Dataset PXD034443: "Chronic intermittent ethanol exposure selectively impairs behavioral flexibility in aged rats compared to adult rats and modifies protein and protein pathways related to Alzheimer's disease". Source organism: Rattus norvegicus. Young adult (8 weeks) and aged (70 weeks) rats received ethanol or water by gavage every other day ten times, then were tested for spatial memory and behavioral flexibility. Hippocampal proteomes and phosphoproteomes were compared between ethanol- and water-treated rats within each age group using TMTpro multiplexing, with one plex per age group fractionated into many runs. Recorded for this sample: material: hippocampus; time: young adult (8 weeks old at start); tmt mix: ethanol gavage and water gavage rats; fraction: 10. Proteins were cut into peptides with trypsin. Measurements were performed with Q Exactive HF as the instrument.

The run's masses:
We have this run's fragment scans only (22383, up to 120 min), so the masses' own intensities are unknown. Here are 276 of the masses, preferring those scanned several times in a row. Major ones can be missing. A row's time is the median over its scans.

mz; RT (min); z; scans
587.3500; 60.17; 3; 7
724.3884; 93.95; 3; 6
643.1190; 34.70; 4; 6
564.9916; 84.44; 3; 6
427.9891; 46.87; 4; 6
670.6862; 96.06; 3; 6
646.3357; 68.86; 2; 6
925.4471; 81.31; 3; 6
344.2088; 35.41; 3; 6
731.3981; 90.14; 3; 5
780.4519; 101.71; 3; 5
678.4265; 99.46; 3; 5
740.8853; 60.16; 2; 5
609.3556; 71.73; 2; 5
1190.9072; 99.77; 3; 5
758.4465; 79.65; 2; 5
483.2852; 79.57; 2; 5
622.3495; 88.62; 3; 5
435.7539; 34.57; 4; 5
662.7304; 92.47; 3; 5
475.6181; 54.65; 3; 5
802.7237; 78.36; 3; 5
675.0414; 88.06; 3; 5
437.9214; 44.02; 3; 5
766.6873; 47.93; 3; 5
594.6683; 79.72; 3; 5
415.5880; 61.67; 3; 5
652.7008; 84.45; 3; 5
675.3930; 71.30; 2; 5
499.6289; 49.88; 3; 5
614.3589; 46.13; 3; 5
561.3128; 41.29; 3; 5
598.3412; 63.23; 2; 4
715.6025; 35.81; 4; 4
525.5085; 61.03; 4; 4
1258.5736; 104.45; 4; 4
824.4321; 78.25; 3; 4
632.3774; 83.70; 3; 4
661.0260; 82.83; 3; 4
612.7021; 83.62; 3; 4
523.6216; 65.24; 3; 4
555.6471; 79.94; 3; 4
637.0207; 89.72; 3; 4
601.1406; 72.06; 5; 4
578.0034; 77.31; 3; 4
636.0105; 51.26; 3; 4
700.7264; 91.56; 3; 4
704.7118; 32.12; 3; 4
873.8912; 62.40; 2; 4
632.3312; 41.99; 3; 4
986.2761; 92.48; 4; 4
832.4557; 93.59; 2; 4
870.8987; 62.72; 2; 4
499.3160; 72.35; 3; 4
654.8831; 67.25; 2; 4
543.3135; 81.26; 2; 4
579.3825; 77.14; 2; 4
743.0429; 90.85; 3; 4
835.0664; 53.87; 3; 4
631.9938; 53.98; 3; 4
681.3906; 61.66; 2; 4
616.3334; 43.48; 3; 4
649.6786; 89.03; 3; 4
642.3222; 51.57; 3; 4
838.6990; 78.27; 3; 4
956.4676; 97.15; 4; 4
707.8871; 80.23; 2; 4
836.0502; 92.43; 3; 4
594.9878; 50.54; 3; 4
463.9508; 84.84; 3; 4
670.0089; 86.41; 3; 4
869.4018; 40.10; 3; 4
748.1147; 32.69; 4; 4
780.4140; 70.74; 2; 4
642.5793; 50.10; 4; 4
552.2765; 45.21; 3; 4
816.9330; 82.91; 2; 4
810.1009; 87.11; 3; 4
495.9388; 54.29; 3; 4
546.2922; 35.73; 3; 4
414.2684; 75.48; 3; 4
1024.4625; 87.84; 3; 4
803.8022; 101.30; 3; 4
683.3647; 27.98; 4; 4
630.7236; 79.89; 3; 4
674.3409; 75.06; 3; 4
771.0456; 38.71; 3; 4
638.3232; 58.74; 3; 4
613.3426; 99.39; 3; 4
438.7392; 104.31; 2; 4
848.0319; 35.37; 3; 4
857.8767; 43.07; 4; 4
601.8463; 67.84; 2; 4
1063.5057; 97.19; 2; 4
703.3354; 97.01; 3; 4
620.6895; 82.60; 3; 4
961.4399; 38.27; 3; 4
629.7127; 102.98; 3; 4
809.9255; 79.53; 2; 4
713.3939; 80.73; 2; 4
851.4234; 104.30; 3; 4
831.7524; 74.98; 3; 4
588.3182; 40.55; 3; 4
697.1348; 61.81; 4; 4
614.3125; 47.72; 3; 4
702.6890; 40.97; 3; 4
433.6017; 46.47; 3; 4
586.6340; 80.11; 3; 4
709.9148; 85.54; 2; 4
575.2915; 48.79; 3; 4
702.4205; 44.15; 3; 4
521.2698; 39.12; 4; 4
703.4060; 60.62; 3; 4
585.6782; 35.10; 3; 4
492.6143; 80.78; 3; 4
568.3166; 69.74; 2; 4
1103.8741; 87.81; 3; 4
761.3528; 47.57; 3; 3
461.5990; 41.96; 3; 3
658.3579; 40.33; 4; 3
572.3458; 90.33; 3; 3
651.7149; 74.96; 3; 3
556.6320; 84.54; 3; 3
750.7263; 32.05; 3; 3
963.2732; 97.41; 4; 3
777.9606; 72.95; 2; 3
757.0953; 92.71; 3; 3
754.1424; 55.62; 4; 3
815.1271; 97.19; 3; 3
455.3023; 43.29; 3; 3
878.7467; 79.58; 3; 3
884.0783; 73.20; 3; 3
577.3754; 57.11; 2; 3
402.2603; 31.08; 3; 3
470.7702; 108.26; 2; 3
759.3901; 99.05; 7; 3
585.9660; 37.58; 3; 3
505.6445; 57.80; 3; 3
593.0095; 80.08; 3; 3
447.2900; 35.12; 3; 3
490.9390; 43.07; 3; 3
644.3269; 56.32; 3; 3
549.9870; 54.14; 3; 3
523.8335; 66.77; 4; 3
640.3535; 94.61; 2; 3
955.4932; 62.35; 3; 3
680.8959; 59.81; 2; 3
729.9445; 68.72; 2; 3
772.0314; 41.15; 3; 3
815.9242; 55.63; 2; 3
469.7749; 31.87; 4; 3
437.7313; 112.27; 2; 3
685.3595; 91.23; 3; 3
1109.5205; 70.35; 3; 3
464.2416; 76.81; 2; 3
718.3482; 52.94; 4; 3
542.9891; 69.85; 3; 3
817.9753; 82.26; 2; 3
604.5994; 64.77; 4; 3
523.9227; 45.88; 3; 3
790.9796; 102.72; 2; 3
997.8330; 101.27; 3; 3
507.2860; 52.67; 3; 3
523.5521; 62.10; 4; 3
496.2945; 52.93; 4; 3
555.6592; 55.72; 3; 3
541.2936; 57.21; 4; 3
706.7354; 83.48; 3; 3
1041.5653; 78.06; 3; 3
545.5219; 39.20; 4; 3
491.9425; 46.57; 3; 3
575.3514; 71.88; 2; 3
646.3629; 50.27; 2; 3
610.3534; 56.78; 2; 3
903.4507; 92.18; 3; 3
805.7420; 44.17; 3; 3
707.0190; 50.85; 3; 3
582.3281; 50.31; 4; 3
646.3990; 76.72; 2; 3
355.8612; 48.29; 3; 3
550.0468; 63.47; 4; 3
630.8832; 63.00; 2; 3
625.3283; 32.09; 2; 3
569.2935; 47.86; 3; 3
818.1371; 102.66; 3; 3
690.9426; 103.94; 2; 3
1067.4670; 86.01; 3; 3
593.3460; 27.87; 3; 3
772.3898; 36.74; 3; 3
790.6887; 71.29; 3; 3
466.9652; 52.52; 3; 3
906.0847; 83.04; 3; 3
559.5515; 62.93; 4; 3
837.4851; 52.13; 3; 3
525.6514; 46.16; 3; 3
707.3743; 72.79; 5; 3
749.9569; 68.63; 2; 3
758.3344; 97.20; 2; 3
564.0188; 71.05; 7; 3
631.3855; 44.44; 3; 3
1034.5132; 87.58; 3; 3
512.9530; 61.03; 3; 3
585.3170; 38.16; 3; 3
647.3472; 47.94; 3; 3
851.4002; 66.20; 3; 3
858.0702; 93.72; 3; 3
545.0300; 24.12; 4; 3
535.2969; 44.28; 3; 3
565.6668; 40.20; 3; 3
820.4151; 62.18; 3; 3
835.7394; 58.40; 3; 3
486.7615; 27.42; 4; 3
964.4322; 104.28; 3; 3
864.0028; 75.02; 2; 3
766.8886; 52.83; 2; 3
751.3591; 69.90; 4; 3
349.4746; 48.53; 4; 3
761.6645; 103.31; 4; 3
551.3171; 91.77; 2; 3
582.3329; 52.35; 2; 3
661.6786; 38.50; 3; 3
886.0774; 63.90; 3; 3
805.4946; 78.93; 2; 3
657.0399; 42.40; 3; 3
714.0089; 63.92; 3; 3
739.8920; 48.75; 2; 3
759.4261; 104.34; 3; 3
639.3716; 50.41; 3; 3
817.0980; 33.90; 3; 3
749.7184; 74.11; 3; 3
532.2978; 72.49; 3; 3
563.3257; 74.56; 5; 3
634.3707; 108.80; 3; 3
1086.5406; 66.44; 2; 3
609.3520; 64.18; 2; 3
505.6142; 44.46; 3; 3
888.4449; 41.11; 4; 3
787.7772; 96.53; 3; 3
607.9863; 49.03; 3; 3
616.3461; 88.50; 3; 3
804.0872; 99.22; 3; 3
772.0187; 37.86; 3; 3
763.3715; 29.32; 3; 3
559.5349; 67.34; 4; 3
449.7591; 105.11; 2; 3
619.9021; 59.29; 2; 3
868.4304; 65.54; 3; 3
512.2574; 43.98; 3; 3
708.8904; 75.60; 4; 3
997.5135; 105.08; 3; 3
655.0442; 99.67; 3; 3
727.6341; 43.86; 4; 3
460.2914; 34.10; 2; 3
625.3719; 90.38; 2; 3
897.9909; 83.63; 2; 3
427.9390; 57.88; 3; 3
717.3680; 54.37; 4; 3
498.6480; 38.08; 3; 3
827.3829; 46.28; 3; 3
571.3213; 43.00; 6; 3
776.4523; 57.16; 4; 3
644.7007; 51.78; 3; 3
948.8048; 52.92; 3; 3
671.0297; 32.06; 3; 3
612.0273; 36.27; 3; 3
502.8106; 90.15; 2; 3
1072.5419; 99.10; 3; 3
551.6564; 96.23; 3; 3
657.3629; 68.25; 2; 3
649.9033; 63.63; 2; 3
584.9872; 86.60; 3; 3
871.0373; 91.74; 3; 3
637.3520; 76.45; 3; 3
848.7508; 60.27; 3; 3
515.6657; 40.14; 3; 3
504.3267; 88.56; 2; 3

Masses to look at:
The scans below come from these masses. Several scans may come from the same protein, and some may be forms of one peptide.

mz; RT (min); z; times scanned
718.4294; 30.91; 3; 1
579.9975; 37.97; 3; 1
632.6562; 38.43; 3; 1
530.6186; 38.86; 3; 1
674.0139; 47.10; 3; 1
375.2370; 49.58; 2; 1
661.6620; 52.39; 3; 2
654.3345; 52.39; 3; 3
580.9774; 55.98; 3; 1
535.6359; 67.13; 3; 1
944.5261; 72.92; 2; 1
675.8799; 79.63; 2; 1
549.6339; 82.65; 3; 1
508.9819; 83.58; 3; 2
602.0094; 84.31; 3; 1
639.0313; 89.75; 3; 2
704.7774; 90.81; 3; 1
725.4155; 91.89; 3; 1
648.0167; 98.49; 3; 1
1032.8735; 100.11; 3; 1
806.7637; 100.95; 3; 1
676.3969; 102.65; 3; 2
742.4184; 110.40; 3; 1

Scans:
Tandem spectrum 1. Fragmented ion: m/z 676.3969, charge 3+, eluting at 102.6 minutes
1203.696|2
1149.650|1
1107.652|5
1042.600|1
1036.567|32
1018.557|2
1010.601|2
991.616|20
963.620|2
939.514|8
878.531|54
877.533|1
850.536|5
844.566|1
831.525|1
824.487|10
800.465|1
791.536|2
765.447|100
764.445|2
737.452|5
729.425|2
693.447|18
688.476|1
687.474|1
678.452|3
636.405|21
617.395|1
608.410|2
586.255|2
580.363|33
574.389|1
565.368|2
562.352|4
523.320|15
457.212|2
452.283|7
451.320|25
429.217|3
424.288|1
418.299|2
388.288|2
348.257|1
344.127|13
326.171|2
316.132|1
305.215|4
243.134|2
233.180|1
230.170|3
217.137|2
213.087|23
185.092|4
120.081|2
Likeliest peptide: (+304.21)-FALEILPDMLEK(+304.21), probability 99%
Protein: Interleukin-1 receptor accessory protein-like 1 (Il1rapl1, P59824)
Ions assigned:
m/z 120.081: imm F
m/z 185.092: internal PD-CO
m/z 213.087: internal PD
m/z 243.134: internal LE
m/z 305.215: cleaved tag
m/z 326.171: internal LPD
m/z 344.127: internal PDM
m/z 424.288: a1
m/z 451.320: y1
m/z 452.283: b1
m/z 457.212: internal LPDM
m/z 523.320: b2
m/z 562.352: y2-H2O
m/z 580.363: y2
m/z 586.255: internal PDMLE
m/z 608.410: a3
m/z 636.405: b3
m/z 693.447: y3
m/z 737.452: a4
m/z 765.447: b4
m/z 824.487: y4
m/z 850.536: a5
m/z 878.531: b5
m/z 939.514: y5
m/z 963.620: a6
m/z 991.616: b6
m/z 1018.557: y6-H2O
m/z 1036.567: y6
m/z 1149.650: y7
m/z 1203.696: b8
Another precursor seems to contribute: (+304.21)-LFLLQPPLAPSGLSLR [z=3] - b2 565.368, b3 678.452, y7 729.425, b4 791.536, y8 800.465, y10 1010.601, y11 1107.652

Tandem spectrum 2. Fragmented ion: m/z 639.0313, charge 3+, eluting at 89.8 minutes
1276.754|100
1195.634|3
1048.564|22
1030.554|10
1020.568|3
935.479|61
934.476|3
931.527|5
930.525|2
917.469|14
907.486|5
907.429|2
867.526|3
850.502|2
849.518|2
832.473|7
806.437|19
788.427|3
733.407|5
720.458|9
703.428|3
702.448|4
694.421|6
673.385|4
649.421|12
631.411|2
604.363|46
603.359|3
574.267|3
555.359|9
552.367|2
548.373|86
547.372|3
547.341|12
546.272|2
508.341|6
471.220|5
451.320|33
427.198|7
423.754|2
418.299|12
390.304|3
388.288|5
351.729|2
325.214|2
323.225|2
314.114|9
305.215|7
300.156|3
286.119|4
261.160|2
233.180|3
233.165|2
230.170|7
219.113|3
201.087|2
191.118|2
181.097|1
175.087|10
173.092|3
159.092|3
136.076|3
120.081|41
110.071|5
Likeliest peptide: (+304.21)-LEGW(+15.99)ELFATPK(+304.21), probability 90%
Protein: NADH dehydrogenase [ubiquinone] 1 alpha subcomplex subunit 11 (Ndufa11, Q80W89)
Ions assigned:
m/z 120.081: imm F
m/z 159.092: imm W
m/z 173.092: internal AT
m/z 191.118: internal FA-CO
m/z 219.113: internal FA
m/z 233.165: internal LF-CO
m/z 261.160: internal LF
m/z 305.215: cleaved tag
m/z 325.214: y3^2+
m/z 351.729: y4-H2O^2+
m/z 390.304: a1
m/z 418.299: b1
m/z 451.320: y1
m/z 547.341: b2
m/z 548.373: y2
m/z 604.363: b3
m/z 631.411: y3-H2O
m/z 649.421: y3
m/z 702.448: y4-H2O
m/z 703.428: y4-NH3
m/z 720.458: y4
m/z 788.427: b4-H2O
m/z 806.437: b4
m/z 849.518: y5-H2O
m/z 850.502: y5-NH3
m/z 867.526: y5
m/z 907.486: a5
m/z 917.469: b5-H2O
m/z 935.479: b5
m/z 1020.568: a6
m/z 1030.554: b6-H2O
m/z 1048.564: b6
m/z 1195.634: b7

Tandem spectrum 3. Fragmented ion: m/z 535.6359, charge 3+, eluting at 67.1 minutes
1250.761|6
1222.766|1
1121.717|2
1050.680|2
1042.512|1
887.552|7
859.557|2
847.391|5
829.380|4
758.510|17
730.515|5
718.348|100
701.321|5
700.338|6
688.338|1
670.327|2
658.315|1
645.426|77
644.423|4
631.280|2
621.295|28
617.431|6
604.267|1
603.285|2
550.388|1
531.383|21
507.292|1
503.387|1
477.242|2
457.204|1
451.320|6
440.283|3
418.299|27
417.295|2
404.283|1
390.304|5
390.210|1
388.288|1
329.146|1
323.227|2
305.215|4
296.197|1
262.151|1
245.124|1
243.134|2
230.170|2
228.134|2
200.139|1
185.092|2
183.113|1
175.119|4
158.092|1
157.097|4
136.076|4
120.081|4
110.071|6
Likeliest peptide: (+304.21)-LLNLEPSGSQSR, probability 99%
Protein: ATP-dependent RNA helicase SUPV3L1, mitochondrial (Supv3l1, Q5EBA1)
Ions assigned:
m/z 157.097: internal PS-CO
m/z 158.092: y1-NH3
m/z 175.119: y1
m/z 185.092: internal PS
m/z 200.139: internal LN-CO
m/z 228.134: internal LN
m/z 243.134: internal LE
m/z 245.124: y2-NH3
m/z 262.151: y2
m/z 305.215: cleaved tag
m/z 329.146: internal PSGS
m/z 390.210: y3
m/z 390.304: a1
m/z 418.299: b1
m/z 457.204: internal PSGSQ
m/z 477.242: y4
m/z 503.387: a2
m/z 531.383: b2
m/z 603.285: y6-H2O
m/z 604.267: y6-NH3
m/z 617.431: a3
m/z 621.295: y6
m/z 645.426: b3
m/z 700.338: y7-H2O
m/z 701.321: y7-NH3
m/z 718.348: y7
m/z 730.515: a4
m/z 758.510: b4
m/z 829.380: y8-H2O
m/z 847.391: y8
m/z 859.557: a5
m/z 887.552: b5

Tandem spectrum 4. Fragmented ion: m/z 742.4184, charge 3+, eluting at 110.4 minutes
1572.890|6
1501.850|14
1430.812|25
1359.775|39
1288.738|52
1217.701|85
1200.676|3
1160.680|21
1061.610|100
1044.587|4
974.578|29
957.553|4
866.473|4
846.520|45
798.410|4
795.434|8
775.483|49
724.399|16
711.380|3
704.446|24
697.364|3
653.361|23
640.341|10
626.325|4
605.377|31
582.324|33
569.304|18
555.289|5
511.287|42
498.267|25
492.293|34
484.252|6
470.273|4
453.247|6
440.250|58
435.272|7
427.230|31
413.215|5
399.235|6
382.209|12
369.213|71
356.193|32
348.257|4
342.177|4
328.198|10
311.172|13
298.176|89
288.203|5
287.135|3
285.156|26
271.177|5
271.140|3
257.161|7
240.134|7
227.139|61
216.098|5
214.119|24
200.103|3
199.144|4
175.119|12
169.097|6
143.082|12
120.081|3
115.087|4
Likeliest peptide: (+42.01)-ALAAAAAAAAAAAGVSQAAVLGFLR, probability 99%
Protein: Sosondowah ankyrin repeat domain family member A (ENSRNOG00000065856, A0A8I6A207)
Ions assigned:
m/z 115.087: internal AA-CO
m/z 120.081: imm F
m/z 143.082: internal AA
m/z 175.119: y1
m/z 199.144: a2
m/z 200.103: internal QA
m/z 214.119: internal AAA
m/z 216.098: internal SQ
m/z 227.139: b2
m/z 271.140: internal QAA
m/z 271.177: y2-NH3
m/z 285.156: internal AAAA
m/z 287.135: internal SQA
m/z 288.203: y2
m/z 298.176: b3
m/z 369.213: b4
m/z 435.272: y3
m/z 440.250: b5
m/z 492.293: y4
m/z 511.287: b6
m/z 582.324: b7
m/z 605.377: y5
m/z 653.361: b8
m/z 704.446: y6
m/z 724.399: b9
m/z 775.483: y7
m/z 795.434: b10
m/z 846.520: y8
m/z 866.473: b11
m/z 957.553: y9-NH3
m/z 974.578: y9
m/z 1044.587: y10-NH3
m/z 1061.610: y10
m/z 1160.680: y11
m/z 1200.676: y12-NH3
m/z 1217.701: y12
m/z 1288.738: y13
m/z 1359.775: y14
m/z 1430.812: y15
m/z 1501.850: y16
m/z 1572.890: y17

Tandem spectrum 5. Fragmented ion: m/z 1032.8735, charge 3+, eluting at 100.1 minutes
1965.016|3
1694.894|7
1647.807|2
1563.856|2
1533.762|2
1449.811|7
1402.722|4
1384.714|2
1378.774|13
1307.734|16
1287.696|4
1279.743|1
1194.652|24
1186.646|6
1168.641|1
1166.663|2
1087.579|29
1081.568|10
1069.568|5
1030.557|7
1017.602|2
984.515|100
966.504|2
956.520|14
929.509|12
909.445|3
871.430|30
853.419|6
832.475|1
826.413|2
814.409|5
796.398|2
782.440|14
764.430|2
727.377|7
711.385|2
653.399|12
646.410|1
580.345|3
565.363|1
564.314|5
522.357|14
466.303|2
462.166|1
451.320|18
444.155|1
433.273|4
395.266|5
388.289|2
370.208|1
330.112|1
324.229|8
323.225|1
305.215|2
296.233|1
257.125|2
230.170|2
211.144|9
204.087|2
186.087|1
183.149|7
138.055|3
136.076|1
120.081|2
Likeliest peptide: (+304.21)-QMYSGIPIIAANMDTVGTFEMAK(+304.21), probability 99%
Protein: GMP reductase (Gmpr2, A0A0G2JX25)
Ions assigned:
m/z 120.081: imm F
m/z 136.076: imm Y
m/z 183.149: internal IP-CO
m/z 186.087: internal AN
m/z 211.144: internal IP
m/z 257.125: internal AAN
m/z 305.215: cleaved tag
m/z 324.229: internal IPI
m/z 370.208: internal IAAN
m/z 395.266: internal PIIA
m/z 433.273: b1
m/z 451.320: y1
m/z 462.166: internal NMDT
m/z 466.303: internal PIIAA
m/z 522.357: y2
m/z 564.314: b2
m/z 580.345: internal PIIAAN
m/z 653.399: y3
m/z 727.377: b3
m/z 764.430: y4-H2O
m/z 782.440: y4
m/z 796.398: b4-H2O
m/z 814.409: b4
m/z 853.419: b5-H2O
m/z 871.430: b5
m/z 929.509: y5
m/z 956.520: a6
m/z 966.504: b6-H2O
m/z 984.515: b6
m/z 1030.557: y6
m/z 1069.568: y7-H2O
m/z 1081.568: b7
m/z 1087.579: y7
m/z 1166.663: a8
m/z 1168.641: y8-H2O
m/z 1186.646: y8
m/z 1194.652: b8
m/z 1279.743: a9
m/z 1287.696: y9
m/z 1307.734: b9
m/z 1378.774: b10
m/z 1384.714: y10-H2O
m/z 1402.722: y10
m/z 1449.811: b11
m/z 1533.762: y11
m/z 1563.856: b12
m/z 1647.807: y12
m/z 1694.894: b13

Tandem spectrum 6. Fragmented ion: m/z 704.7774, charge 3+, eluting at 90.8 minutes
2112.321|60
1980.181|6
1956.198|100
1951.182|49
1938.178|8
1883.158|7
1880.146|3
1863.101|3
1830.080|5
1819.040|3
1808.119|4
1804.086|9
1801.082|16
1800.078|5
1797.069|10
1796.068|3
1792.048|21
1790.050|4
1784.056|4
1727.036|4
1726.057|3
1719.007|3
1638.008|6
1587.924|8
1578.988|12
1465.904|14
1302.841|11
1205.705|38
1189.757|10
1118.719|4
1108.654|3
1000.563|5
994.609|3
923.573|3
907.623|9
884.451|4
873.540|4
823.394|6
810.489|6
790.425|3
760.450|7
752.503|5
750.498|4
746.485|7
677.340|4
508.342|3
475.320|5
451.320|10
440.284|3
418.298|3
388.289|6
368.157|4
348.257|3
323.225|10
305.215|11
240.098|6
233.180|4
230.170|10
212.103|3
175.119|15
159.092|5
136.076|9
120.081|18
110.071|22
Likeliest peptide: (+304.21)-GLK(+304.21)PNAIYLFLVR, probability 99%
Protein: Roundabout homolog 1 (Robo1, O55005)
Ions assigned:
m/z 120.081: imm F
m/z 136.076: imm Y
m/z 175.119: y1
m/z 305.215: cleaved tag
m/z 475.320: b2
m/z 810.489: y6
m/z 907.623: b3
m/z 923.573: y7
m/z 994.609: y8
m/z 1108.654: y9
m/z 1118.719: b5
m/z 1189.757: b6
m/z 1205.705: y10
m/z 1302.841: b7
m/z 1465.904: b8
m/z 1578.988: b9
m/z 1638.008: y11
m/z 1726.057: b10
m/z 2112.321: p

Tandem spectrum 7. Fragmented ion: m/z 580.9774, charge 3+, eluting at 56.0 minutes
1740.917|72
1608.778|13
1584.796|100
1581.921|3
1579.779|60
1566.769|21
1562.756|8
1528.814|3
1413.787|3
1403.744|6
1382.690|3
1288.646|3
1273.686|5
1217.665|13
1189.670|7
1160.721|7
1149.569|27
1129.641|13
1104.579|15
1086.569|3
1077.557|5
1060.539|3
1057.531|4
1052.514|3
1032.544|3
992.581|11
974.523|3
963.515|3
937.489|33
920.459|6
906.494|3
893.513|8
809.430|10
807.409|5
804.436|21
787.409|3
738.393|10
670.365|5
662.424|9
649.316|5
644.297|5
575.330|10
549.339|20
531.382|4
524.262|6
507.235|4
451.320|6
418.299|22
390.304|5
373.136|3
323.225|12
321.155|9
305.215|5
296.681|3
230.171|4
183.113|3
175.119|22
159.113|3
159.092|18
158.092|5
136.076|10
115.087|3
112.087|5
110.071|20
Likeliest peptide: (+304.21)-MRPDQATIWYR, probability 99%
Protein: RGD1566320 (Predicted) (Smim26, A6K766)
Ions assigned:
m/z 112.087: imm R-NH3
m/z 136.076: imm Y
m/z 158.092: y1-NH3
m/z 159.092: imm W
m/z 175.119: y1
m/z 296.681: b2^2+
m/z 305.215: cleaved tag
m/z 321.155: y2-NH3
m/z 507.235: y3-NH3
m/z 524.262: y3
m/z 575.330: b2-NH3
m/z 738.393: y5
m/z 787.409: b4-NH3
m/z 804.436: b4
m/z 809.430: y6
m/z 920.459: y7-NH3
m/z 937.489: y7
m/z 1052.514: y8
m/z 1086.569: b7-H2O
m/z 1104.579: b7
m/z 1149.569: y9
m/z 1189.670: a8
m/z 1217.665: b8
m/z 1288.646: y10-NH3
m/z 1403.744: b9
m/z 1740.917: p

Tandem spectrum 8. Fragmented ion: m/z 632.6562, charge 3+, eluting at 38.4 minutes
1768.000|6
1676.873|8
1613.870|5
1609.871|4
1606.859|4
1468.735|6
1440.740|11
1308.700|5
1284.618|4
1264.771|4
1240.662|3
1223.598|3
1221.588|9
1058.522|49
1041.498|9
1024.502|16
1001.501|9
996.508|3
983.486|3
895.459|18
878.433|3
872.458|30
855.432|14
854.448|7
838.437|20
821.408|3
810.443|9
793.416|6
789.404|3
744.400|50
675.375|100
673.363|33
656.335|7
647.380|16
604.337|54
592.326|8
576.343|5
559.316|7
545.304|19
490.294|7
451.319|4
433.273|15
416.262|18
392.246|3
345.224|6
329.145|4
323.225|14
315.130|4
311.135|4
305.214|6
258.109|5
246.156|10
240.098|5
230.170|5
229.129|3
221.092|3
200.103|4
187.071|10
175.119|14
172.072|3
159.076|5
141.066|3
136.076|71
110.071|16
Likeliest peptide: (+304.21)-QGNAYGEQAQEAVAR, probability 99%
Protein: Spectrin, beta, non-erythrocytic 4 (Sptbn4, A0A0G2K677)
Ions assigned:
m/z 136.076: imm Y
m/z 159.076: internal GE-CO
m/z 172.072: internal GN
m/z 175.119: y1
m/z 187.071: internal GE
m/z 200.103: internal QA
m/z 221.092: internal YG
m/z 229.129: y2-NH3
m/z 240.098: internal EQ-H2O
m/z 246.156: y2
m/z 258.109: internal EQ
m/z 305.214: cleaved tag
m/z 311.135: internal EQA-H2O
m/z 315.130: internal GEQ
m/z 329.145: internal EQA
m/z 345.224: y3
m/z 416.262: y4
m/z 433.273: b1
m/z 490.294: b2
m/z 545.304: y5
m/z 576.343: a3
m/z 604.337: b3
m/z 647.380: a4
m/z 656.335: y6-NH3
m/z 673.363: y6
m/z 675.375: b4
m/z 744.400: y7
m/z 810.443: a5
m/z 821.408: b5-NH3
m/z 838.437: b5
m/z 854.448: y8-H2O
m/z 855.432: y8-NH3
m/z 872.458: y8
m/z 878.433: b6-NH3
m/z 895.459: b6
m/z 983.486: y9-H2O
m/z 996.508: a7
m/z 1001.501: y9
m/z 1024.502: b7
m/z 1041.498: y10-NH3
m/z 1058.522: y10
m/z 1221.588: y11
m/z 1223.598: b9

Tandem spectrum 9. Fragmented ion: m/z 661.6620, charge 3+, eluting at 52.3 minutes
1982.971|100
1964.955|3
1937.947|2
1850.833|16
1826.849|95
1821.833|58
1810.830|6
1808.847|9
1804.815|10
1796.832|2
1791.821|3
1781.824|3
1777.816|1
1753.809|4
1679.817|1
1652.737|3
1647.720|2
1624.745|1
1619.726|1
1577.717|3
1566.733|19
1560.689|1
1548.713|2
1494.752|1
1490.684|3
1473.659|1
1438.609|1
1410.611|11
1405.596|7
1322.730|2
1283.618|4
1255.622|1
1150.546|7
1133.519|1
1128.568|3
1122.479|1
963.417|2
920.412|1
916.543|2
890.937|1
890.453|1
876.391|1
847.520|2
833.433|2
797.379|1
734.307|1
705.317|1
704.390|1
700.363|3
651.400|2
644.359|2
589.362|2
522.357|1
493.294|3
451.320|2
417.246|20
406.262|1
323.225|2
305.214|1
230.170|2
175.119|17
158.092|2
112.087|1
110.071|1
Likeliest peptide: not identified

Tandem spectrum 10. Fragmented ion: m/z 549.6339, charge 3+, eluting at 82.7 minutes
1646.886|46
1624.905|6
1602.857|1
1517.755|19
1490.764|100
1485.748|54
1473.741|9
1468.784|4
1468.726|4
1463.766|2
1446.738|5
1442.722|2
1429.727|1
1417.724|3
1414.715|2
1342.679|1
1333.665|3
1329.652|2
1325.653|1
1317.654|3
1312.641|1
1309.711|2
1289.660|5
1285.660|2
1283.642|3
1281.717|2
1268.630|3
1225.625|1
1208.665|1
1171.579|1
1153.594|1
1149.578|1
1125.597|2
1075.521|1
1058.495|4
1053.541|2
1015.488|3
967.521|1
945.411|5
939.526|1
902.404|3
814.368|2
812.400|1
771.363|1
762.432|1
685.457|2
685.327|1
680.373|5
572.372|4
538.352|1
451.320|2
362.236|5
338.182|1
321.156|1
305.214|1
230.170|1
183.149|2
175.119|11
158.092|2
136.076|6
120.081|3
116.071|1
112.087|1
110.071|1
Likeliest peptide: (+304.21)-GPILMELQTYR plus a sodium ion in place of a proton (+21.982 Da), site not determined, probability 90%
Protein: Pyruvate dehydrogenase E1 component subunit alpha, somatic form, mitochondrial (Pdha1, P26284)
Ions assigned:
m/z 112.087: imm R-NH3
m/z 136.076: imm Y
m/z 158.092: y1-NH3
m/z 175.119: y1
m/z 305.214: cleaved tag
m/z 321.156: y2-NH3
m/z 338.182: y2
m/z 362.236: b1
m/z 572.372: b3
m/z 680.373: y5
m/z 685.457: b4
m/z 814.368: y6-NH3
m/z 939.526: a6
m/z 945.411: y7-NH3
m/z 967.521: b6
m/z 1058.495: y8-NH3
m/z 1075.521: y8
m/z 1171.579: y9-NH3
m/z 1208.665: b8
m/z 1268.630: y10-NH3
m/z 1281.717: a9
m/z 1285.660: y10
m/z 1309.711: b9
m/z 1646.886: p

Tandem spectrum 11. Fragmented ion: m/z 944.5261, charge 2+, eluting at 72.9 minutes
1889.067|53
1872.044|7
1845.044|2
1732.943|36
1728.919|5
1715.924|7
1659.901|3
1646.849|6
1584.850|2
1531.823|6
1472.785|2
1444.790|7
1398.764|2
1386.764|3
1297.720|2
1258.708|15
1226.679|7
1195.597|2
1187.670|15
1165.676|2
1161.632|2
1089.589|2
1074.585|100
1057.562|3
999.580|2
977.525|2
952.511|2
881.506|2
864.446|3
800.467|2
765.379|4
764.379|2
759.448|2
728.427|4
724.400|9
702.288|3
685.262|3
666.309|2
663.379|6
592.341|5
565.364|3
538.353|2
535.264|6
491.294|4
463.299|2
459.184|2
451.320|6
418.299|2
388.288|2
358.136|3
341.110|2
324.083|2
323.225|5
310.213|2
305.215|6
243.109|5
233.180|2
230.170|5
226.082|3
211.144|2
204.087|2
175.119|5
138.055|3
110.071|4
Likeliest peptide: (+304.21)-WTAPESLAYNK(+304.21), probability 90%
Protein: Tyrosine-protein kinase (Q2PYT3)
Ions assigned:
m/z 305.215: cleaved tag
m/z 451.320: y1
m/z 463.299: a1
m/z 491.294: b1
m/z 565.364: y2
m/z 592.341: b2
m/z 663.379: b3
m/z 728.427: y3
m/z 999.580: y6
m/z 1089.589: b7

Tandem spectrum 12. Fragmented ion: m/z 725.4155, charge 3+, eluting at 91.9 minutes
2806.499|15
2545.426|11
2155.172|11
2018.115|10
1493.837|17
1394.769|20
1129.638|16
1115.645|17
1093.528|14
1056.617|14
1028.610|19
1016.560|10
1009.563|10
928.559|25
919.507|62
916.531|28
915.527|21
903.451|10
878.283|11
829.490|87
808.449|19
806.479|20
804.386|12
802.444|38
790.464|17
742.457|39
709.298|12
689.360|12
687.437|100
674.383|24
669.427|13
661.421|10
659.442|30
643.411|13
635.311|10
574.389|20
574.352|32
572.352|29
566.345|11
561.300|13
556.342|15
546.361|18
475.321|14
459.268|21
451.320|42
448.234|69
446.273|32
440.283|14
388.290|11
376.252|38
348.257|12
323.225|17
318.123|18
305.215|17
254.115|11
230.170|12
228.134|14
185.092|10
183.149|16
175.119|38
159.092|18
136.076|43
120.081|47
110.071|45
Likeliest peptide: (+304.21)-APTLPSSTSILQLDGLTR, probability 99%
Protein: Mediator of RNA polymerase II transcription subunit 16 (Med16, A6K8V2)
Ions assigned:
m/z 175.119: y1
m/z 305.215: cleaved tag
m/z 348.257: a1
m/z 376.252: b1
m/z 446.273: y4
m/z 546.361: a3
m/z 556.342: b3-H2O
m/z 561.300: y5
m/z 574.352: b3
m/z 659.442: a4
m/z 669.427: b4-H2O
m/z 674.383: y6
m/z 687.437: b4
m/z 802.444: y7
m/z 915.527: y8
m/z 1028.610: y9
m/z 1115.645: y10

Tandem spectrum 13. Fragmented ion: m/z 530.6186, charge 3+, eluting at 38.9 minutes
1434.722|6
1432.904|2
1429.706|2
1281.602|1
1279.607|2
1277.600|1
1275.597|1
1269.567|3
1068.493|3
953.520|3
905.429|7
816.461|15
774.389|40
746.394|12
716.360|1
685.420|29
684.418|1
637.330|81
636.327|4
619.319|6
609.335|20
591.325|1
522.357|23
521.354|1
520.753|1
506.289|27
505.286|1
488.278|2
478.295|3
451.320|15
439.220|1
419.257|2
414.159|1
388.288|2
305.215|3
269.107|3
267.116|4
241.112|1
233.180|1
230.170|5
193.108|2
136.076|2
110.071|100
Likeliest peptide: (+304.21)-GGSMHMYAK(+304.21), probability 99%
Protein: Pyruvate dehydrogenase E1 component subunit alpha, somatic form, mitochondrial (Pdha1, P26284) (or a close relative)
Ions assigned:
m/z 110.071: imm H
m/z 136.076: imm Y
m/z 241.112: internal MH-CO
m/z 269.107: internal MH
m/z 305.215: cleaved tag
m/z 419.257: b2
m/z 451.320: y1
m/z 478.295: a3
m/z 488.278: b3-H2O
m/z 506.289: b3
m/z 522.357: y2
m/z 609.335: a4
m/z 619.319: b4-H2O
m/z 637.330: b4
m/z 685.420: y3
m/z 746.394: a5
m/z 774.389: b5
m/z 816.461: y4
m/z 905.429: b6
m/z 953.520: y5
m/z 1068.493: b7

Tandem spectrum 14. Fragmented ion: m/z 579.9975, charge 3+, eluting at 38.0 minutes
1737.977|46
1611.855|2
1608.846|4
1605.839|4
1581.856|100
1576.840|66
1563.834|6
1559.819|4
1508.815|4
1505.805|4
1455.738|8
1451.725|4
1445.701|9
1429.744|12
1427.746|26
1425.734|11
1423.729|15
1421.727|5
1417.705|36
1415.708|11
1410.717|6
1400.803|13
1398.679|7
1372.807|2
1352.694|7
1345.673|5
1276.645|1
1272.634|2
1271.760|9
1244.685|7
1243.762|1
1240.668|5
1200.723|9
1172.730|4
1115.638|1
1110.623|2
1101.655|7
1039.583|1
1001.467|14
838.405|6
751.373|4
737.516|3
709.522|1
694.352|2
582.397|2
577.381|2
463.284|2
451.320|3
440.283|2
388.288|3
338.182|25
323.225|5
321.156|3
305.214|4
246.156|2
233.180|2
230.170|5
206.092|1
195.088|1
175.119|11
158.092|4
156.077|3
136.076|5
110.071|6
Likeliest peptide: (+304.21)-K(+304.21)YSGGVAEYR, probability 99%
Protein: GMP reductase (Gmpr2, A0A0G2JX25)
Ions assigned:
m/z 136.076: imm Y
m/z 158.092: y1-NH3
m/z 175.119: y1
m/z 305.214: cleaved tag
m/z 321.156: y2-NH3
m/z 338.182: y2
m/z 694.352: y6
m/z 709.522: a1
m/z 737.516: b1
m/z 751.373: y7
m/z 838.405: y8
m/z 1001.467: y9
m/z 1101.655: b5
m/z 1172.730: a6
m/z 1200.723: b6
m/z 1243.762: a7
m/z 1271.760: b7
m/z 1372.807: a8
m/z 1400.803: b8
m/z 1737.977: p

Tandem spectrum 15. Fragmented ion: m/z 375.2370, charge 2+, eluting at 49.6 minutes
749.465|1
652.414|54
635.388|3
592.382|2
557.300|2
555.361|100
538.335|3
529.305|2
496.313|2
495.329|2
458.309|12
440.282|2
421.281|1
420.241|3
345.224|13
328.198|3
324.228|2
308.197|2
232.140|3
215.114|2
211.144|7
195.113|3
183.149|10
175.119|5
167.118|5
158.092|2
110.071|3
Likeliest peptide: LPPPVAR, probability 55%; or PLPPVAR, probability 35%
The peaks leave doubt about the order of one residue pair.
Protein: Adenomatous polyposis coli protein (Apc, P70478), if the peptide is right
Ions assigned for the leading candidate:
m/z 158.092: y1-NH3
m/z 175.119: y1
m/z 183.149: a2
m/z 211.144: b2
m/z 308.197: b3
m/z 328.198: y3-NH3
m/z 345.224: y3
m/z 749.465: p

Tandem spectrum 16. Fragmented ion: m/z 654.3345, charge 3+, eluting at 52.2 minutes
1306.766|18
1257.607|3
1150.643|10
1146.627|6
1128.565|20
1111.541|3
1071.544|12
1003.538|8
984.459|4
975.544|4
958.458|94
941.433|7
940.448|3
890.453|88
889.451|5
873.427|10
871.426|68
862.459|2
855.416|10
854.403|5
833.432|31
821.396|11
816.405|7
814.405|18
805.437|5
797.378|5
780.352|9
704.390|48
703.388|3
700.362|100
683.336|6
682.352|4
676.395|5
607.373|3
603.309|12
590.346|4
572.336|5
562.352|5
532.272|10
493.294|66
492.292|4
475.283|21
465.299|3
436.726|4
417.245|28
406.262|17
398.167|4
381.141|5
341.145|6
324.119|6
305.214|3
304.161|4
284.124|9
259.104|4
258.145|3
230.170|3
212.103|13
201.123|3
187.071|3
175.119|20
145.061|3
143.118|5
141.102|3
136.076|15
Likeliest peptide: (+304.21)-TSPNEGLSGNPADLER, probability 99%
Protein: Plasma membrane calcium-transporting ATPase 1 (Atp2b1, P11505)
Ions assigned:
m/z 145.061: internal SG
m/z 175.119: y1
m/z 187.071: internal EG
m/z 201.123: internal LS
m/z 212.103: internal PN
m/z 258.145: internal GLS
m/z 259.104: internal SGN
m/z 284.124: internal PAD
m/z 304.161: y2
m/z 305.214: cleaved tag
m/z 341.145: internal PNE
m/z 398.167: internal PNEG
m/z 406.262: b1
m/z 417.245: y3
m/z 465.299: a2
m/z 475.283: b2-H2O
m/z 493.294: b2
m/z 532.272: y4
m/z 562.352: a3
m/z 572.336: b3-H2O
m/z 590.346: b3
m/z 603.309: y5
m/z 676.395: a4
m/z 682.352: y6-H2O
m/z 683.336: y6-NH3
m/z 700.362: y6
m/z 704.390: b4
m/z 797.378: y7-NH3
m/z 805.437: a5
m/z 814.405: y7
m/z 816.405: b5-NH3
m/z 833.432: b5
m/z 854.403: y8-NH3
m/z 862.459: a6
m/z 871.426: y8
m/z 873.427: b6-NH3
m/z 890.453: b6
m/z 940.448: y9-H2O
m/z 941.433: y9-NH3
m/z 958.458: y9
m/z 975.544: a7
m/z 1003.538: b7
m/z 1071.544: y10
m/z 1111.541: y11-NH3
m/z 1128.565: y11
m/z 1257.607: y12

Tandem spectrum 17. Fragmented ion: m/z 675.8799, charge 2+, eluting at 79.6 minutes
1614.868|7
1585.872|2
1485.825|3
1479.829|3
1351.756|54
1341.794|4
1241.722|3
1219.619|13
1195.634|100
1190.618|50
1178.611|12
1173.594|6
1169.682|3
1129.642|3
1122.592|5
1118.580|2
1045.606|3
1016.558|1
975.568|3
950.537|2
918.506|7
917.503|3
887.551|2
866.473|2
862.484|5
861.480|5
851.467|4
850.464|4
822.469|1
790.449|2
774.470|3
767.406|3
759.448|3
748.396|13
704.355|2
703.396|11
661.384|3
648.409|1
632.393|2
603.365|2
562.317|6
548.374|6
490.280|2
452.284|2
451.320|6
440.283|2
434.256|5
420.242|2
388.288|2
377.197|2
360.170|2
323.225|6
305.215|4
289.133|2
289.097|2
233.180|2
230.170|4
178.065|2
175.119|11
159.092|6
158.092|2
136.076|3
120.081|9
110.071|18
Likeliest peptide: (+304.21)-EQWLLAMR, probability 90%
Protein: Spectrin, beta, non-erythrocytic 4 (Sptbn4, A0A0G2K677)
Ions assigned:
m/z 158.092: y1-NH3
m/z 159.092: imm W
m/z 175.119: y1
m/z 289.133: y2-NH3
m/z 305.215: cleaved tag
m/z 360.170: y3-NH3
m/z 377.197: y3
m/z 434.256: b1
m/z 490.280: y4
m/z 562.317: b2
m/z 603.365: y5
m/z 748.396: b3
m/z 861.480: b4
m/z 917.503: y7
m/z 1045.606: b6

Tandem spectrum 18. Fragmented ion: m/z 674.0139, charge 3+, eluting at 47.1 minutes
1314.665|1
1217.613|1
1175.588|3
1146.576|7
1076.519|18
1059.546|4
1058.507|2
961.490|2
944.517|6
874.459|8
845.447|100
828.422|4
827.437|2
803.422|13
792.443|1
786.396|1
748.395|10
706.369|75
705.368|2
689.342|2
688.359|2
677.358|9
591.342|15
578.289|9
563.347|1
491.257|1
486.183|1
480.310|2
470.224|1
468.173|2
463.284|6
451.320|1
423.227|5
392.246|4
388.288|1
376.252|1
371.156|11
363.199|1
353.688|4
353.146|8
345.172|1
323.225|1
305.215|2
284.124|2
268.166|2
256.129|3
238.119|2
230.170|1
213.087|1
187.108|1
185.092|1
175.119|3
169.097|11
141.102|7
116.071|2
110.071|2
Likeliest peptide: (+304.21)-SAQDPASDVPAVSQSTR, probability 99%
Protein: Adenomatous polyposis coli protein (Apc, P70478)
Ions assigned:
m/z 141.102: internal PA-CO
m/z 169.097: internal PA
m/z 175.119: y1
m/z 185.092: internal DP-CO
m/z 187.108: internal VS
m/z 213.087: internal DP
m/z 238.119: internal PAS-H2O
m/z 256.129: internal PAS
m/z 268.166: internal VPA
m/z 284.124: internal DPA
m/z 305.215: cleaved tag
m/z 363.199: y3
m/z 371.156: internal DPAS
m/z 392.246: b1
m/z 423.227: y8^2+
m/z 463.284: b2
m/z 470.224: internal PASDV
m/z 491.257: y4
m/z 563.347: a3
m/z 578.289: y5
m/z 591.342: b3
m/z 677.358: y6
m/z 688.359: b4-H2O
m/z 689.342: b4-NH3
m/z 706.369: b4
m/z 748.395: y7
m/z 786.396: b5-NH3
m/z 803.422: b5
m/z 827.437: y8-H2O
m/z 828.422: y8-NH3
m/z 845.447: y8
m/z 874.459: b6
m/z 944.517: y9
m/z 961.490: b7
m/z 1058.507: b8-H2O
m/z 1059.546: y10
m/z 1076.519: b8
m/z 1146.576: y11
m/z 1175.588: b9
m/z 1217.613: y12
m/z 1314.665: y13

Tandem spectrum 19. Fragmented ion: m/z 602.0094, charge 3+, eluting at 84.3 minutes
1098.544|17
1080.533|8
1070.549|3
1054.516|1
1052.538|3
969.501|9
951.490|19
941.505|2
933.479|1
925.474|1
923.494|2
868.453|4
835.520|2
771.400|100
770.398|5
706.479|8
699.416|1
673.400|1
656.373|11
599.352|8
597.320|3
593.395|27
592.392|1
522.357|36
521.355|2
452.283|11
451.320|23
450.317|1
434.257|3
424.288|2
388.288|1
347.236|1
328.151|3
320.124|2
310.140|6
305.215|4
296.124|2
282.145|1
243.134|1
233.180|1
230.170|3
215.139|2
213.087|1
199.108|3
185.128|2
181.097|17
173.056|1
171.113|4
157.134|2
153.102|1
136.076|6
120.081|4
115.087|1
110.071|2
Likeliest peptide: (+304.21)-FFGDPTELAAK(+304.21), probability 99%
Protein: Spectrin, beta, non-erythrocytic 4 (Sptbn4, A0A0G2K677)
Ions assigned:
m/z 120.081: imm F
m/z 157.134: internal LA-CO
m/z 171.113: internal PT-CO
m/z 173.056: internal GD
m/z 181.097: internal PT-H2O
m/z 185.128: internal LA
m/z 199.108: internal PT
m/z 213.087: internal DP
m/z 215.139: internal EL-CO
m/z 243.134: internal EL
m/z 305.215: cleaved tag
m/z 310.140: internal PTE-H2O
m/z 320.124: internal FGD
m/z 328.151: internal PTE
m/z 424.288: a1
m/z 451.320: y1
m/z 452.283: b1
m/z 522.357: y2
m/z 593.395: y3
m/z 599.352: b2
m/z 656.373: b3
m/z 706.479: y4
m/z 771.400: b4
m/z 835.520: y5
m/z 868.453: b5
m/z 941.505: a6
m/z 951.490: b6-H2O
m/z 969.501: b6
m/z 1070.549: a7
m/z 1080.533: b7-H2O
m/z 1098.544: b7

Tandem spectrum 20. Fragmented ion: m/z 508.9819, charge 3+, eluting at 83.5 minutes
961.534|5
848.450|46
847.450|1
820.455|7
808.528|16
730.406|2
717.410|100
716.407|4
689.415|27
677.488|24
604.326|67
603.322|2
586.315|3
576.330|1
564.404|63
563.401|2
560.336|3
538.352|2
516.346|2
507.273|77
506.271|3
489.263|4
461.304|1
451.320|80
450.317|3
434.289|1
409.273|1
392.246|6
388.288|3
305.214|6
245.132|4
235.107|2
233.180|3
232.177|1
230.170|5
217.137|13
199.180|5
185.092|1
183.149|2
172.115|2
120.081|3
Likeliest peptide: (+304.21)-SDPIMLLK(+304.21), probability 99%
Protein: Pyruvate dehydrogenase E1 component subunit alpha, somatic form, mitochondrial (Pdha1, P26284)
Ions assigned:
m/z 217.137: internal IM-CO
m/z 245.132: internal IM
m/z 305.214: cleaved tag
m/z 392.246: b1
m/z 434.289: y1-NH3
m/z 451.320: y1
m/z 489.263: b2-H2O
m/z 507.273: b2
m/z 564.404: y2
m/z 576.330: a3
m/z 586.315: b3-H2O
m/z 604.326: b3
m/z 677.488: y3
m/z 689.415: a4
m/z 717.410: b4
m/z 808.528: y4
m/z 820.455: a5
m/z 848.450: b5
m/z 961.534: b6

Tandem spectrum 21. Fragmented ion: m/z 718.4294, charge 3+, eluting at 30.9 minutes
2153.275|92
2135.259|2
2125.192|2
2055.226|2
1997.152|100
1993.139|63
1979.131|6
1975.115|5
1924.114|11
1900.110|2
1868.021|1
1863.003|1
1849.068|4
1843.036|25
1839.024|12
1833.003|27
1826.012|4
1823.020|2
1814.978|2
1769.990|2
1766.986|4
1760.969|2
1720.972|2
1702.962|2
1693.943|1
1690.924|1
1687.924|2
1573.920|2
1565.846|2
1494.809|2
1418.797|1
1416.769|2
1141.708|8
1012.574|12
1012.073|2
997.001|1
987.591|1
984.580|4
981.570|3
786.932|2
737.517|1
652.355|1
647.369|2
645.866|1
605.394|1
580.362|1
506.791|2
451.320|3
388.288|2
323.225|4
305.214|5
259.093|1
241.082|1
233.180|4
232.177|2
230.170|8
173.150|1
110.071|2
Likeliest peptide: (+304.21)-K(+304.21)C(+57.02)DK(+304.21)EEK(+304.21), probability 90%
Protein: Chmp1b protein (Chmp1b, B4F787)
Ions assigned:
m/z 305.214: cleaved tag
m/z 451.320: y1
m/z 506.791: b3^2+
m/z 580.362: y2
m/z 737.517: b1
m/z 984.580: a3
m/z 1012.574: b3
m/z 1141.708: y4
m/z 1416.769: y6
m/z 1573.920: b5
m/z 1702.962: b6
m/z 2153.275: p

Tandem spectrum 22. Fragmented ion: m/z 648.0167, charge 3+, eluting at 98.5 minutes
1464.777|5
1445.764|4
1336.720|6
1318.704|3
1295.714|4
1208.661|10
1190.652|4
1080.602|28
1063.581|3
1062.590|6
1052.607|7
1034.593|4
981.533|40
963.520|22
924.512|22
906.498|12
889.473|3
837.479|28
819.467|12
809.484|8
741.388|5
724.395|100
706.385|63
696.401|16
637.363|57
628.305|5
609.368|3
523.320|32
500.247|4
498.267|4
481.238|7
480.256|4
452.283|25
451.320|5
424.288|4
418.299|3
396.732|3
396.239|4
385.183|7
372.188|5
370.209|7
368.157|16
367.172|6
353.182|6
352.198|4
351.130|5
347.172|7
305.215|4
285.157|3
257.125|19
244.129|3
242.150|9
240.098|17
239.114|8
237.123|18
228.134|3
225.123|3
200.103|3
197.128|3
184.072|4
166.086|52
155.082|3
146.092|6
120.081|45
Likeliest peptide: (+304.21)-FANSLSGVQQQLQAF, probability 99%
Protein: Spectrin, beta, non-erythrocytic 4 (Sptbn4, A0A0G2K677)
Ions assigned:
m/z 120.081: imm F
m/z 166.086: y1
m/z 200.103: internal QA
m/z 228.134: internal VQ
m/z 237.123: y2
m/z 242.150: internal QL
m/z 244.129: internal SGV
m/z 257.125: internal QQ
m/z 285.157: internal GVQ
m/z 305.215: cleaved tag
m/z 347.172: y3-H2O
m/z 370.209: internal QQL
m/z 372.188: internal SGVQ
m/z 385.183: internal QQQ
m/z 424.288: a1
m/z 452.283: b1
m/z 498.267: internal QQQL
m/z 523.320: b2
m/z 609.368: a3
m/z 637.363: b3
m/z 696.401: a4
m/z 706.385: b4-H2O
m/z 724.395: b4
m/z 809.484: a5
m/z 819.467: b5-H2O
m/z 837.479: b5
m/z 906.498: b6-H2O
m/z 924.512: b6
m/z 963.520: b7-H2O
m/z 981.533: b7
m/z 1052.607: a8
m/z 1062.590: b8-H2O
m/z 1063.581: b8-NH3
m/z 1080.602: b8
m/z 1190.652: b9-H2O
m/z 1208.661: b9
m/z 1318.704: b10-H2O
m/z 1336.720: b10
m/z 1464.777: b11

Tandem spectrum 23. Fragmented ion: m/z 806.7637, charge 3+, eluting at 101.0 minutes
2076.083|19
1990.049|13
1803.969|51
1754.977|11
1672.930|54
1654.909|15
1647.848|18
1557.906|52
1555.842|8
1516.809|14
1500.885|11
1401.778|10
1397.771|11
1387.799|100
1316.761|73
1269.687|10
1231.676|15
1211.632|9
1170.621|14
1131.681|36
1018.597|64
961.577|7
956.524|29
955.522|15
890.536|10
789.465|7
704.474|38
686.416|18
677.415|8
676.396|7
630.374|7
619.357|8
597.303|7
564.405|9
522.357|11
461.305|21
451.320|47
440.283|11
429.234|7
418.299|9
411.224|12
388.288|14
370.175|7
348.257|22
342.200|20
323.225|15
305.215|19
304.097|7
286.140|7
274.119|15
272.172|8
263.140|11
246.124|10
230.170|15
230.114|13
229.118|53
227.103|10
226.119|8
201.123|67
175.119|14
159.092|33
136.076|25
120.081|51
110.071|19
Likeliest peptide: DLLSWMDGIAGQIGAADK(+304.21)PR, probability 99%
Protein: Spectrin, beta, non-erythrocytic 4 (Sptbn4, A0A0G2K677)
Ions assigned:
m/z 159.092: imm W
m/z 175.119: y1
m/z 201.123: a2
m/z 229.118: b2
m/z 246.124: internal SW-CO
m/z 272.172: y2
m/z 274.119: internal SW
m/z 286.140: internal DGI
m/z 304.097: internal MDG
m/z 305.215: cleaved tag
m/z 342.200: b3
m/z 411.224: b4-H2O
m/z 429.234: b4
m/z 597.303: b5-H2O
m/z 630.374: y9^2+
m/z 704.474: y3
m/z 890.536: y5
m/z 961.577: y6
m/z 1018.597: y7
m/z 1131.681: y8
m/z 1316.761: y10
m/z 1387.799: y11
m/z 1500.885: y12
m/z 1557.906: y13
m/z 1654.909: y14-H2O
m/z 1672.930: y14
m/z 1803.969: y15
m/z 1990.049: y16

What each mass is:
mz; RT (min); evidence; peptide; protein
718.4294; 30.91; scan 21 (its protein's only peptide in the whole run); (+304.21)-K(+304.21)C(+57.02)DK(+304.21)EEK(+304.21); Chmp1b (rests on one peptide)
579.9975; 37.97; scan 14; (+304.21)-K(+304.21)YSGGVAEYR; Gmpr2
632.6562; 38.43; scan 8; (+304.21)-QGNAYGEQAQEAVAR; Sptbn4
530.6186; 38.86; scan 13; (+304.21)-GGSMHMYAK(+304.21); Pdha1 (or a close relative)
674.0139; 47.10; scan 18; (+304.21)-SAQDPASDVPAVSQSTR; Apc
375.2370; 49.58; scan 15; LPPPVAR (uncertain); Apc, if the peptide is right
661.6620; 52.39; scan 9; unlabelled; -
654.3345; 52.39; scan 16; (+304.21)-TSPNEGLSGNPADLER; Atp2b1
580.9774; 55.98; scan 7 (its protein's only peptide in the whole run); (+304.21)-MRPDQATIWYR; Smim26 (rests on one peptide)
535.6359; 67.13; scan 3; (+304.21)-LLNLEPSGSQSR; Supv3l1
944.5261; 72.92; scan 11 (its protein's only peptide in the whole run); (+304.21)-WTAPESLAYNK(+304.21); Tyrosine-protein kinase (Q2PYT3) (rests on one peptide)
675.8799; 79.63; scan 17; (+304.21)-EQWLLAMR; Sptbn4
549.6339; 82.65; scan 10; (+304.21)-GPILMELQTYR with a sodium ion in place of a proton (+21.982 Da) (unlocalised); Pdha1
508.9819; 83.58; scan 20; (+304.21)-SDPIMLLK(+304.21); Pdha1
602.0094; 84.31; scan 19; (+304.21)-FFGDPTELAAK(+304.21); Sptbn4
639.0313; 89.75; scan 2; (+304.21)-LEGW(+15.99)ELFATPK(+304.21); Ndufa11
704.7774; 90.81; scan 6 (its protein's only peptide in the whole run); (+304.21)-GLK(+304.21)PNAIYLFLVR; Robo1 (rests on one peptide)
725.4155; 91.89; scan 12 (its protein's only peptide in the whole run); (+304.21)-APTLPSSTSILQLDGLTR; Med16 (rests on one peptide)
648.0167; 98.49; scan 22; (+304.21)-FANSLSGVQQQLQAF; Sptbn4
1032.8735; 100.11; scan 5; (+304.21)-QMYSGIPIIAANMDTVGTFEMAK(+304.21); Gmpr2
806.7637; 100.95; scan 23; DLLSWMDGIAGQIGAADK(+304.21)PR; Sptbn4
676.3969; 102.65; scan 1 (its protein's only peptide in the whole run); (+304.21)-FALEILPDMLEK(+304.21); Il1rapl1 (rests on one peptide)
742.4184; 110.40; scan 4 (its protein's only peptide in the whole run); (+42.01)-ALAAAAAAAAAAAGVSQAAVLGFLR; Sosondowah ankyrin repeat domain family member A (A0A8I6A207) (rests on one peptide)

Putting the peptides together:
- Scans 5 and 14: 2 peptides of GMP reductase (Gmpr2, A0A0G2JX25). These scans cover residues 43-65 and 277-286 of its 348 residues.
- Scans 8, 17, 19, 22 and 23: 5 peptides of Spectrin, beta, non-erythrocytic 4 (Sptbn4, A0A0G2K677). These scans cover residues 386-400, 945-952, 1312-1326, 1997-2016 and 2177-2187 of its 2609 residues.
- Scans 10, 13 and 20: 3 peptides of Pyruvate dehydrogenase E1 component subunit alpha, somatic form, mitochondrial (Pdha1, P26284). These scans cover residues 150-158, 278-288 and 314-321 of its 390 residues. 1 of the peptides could also come from a close relative.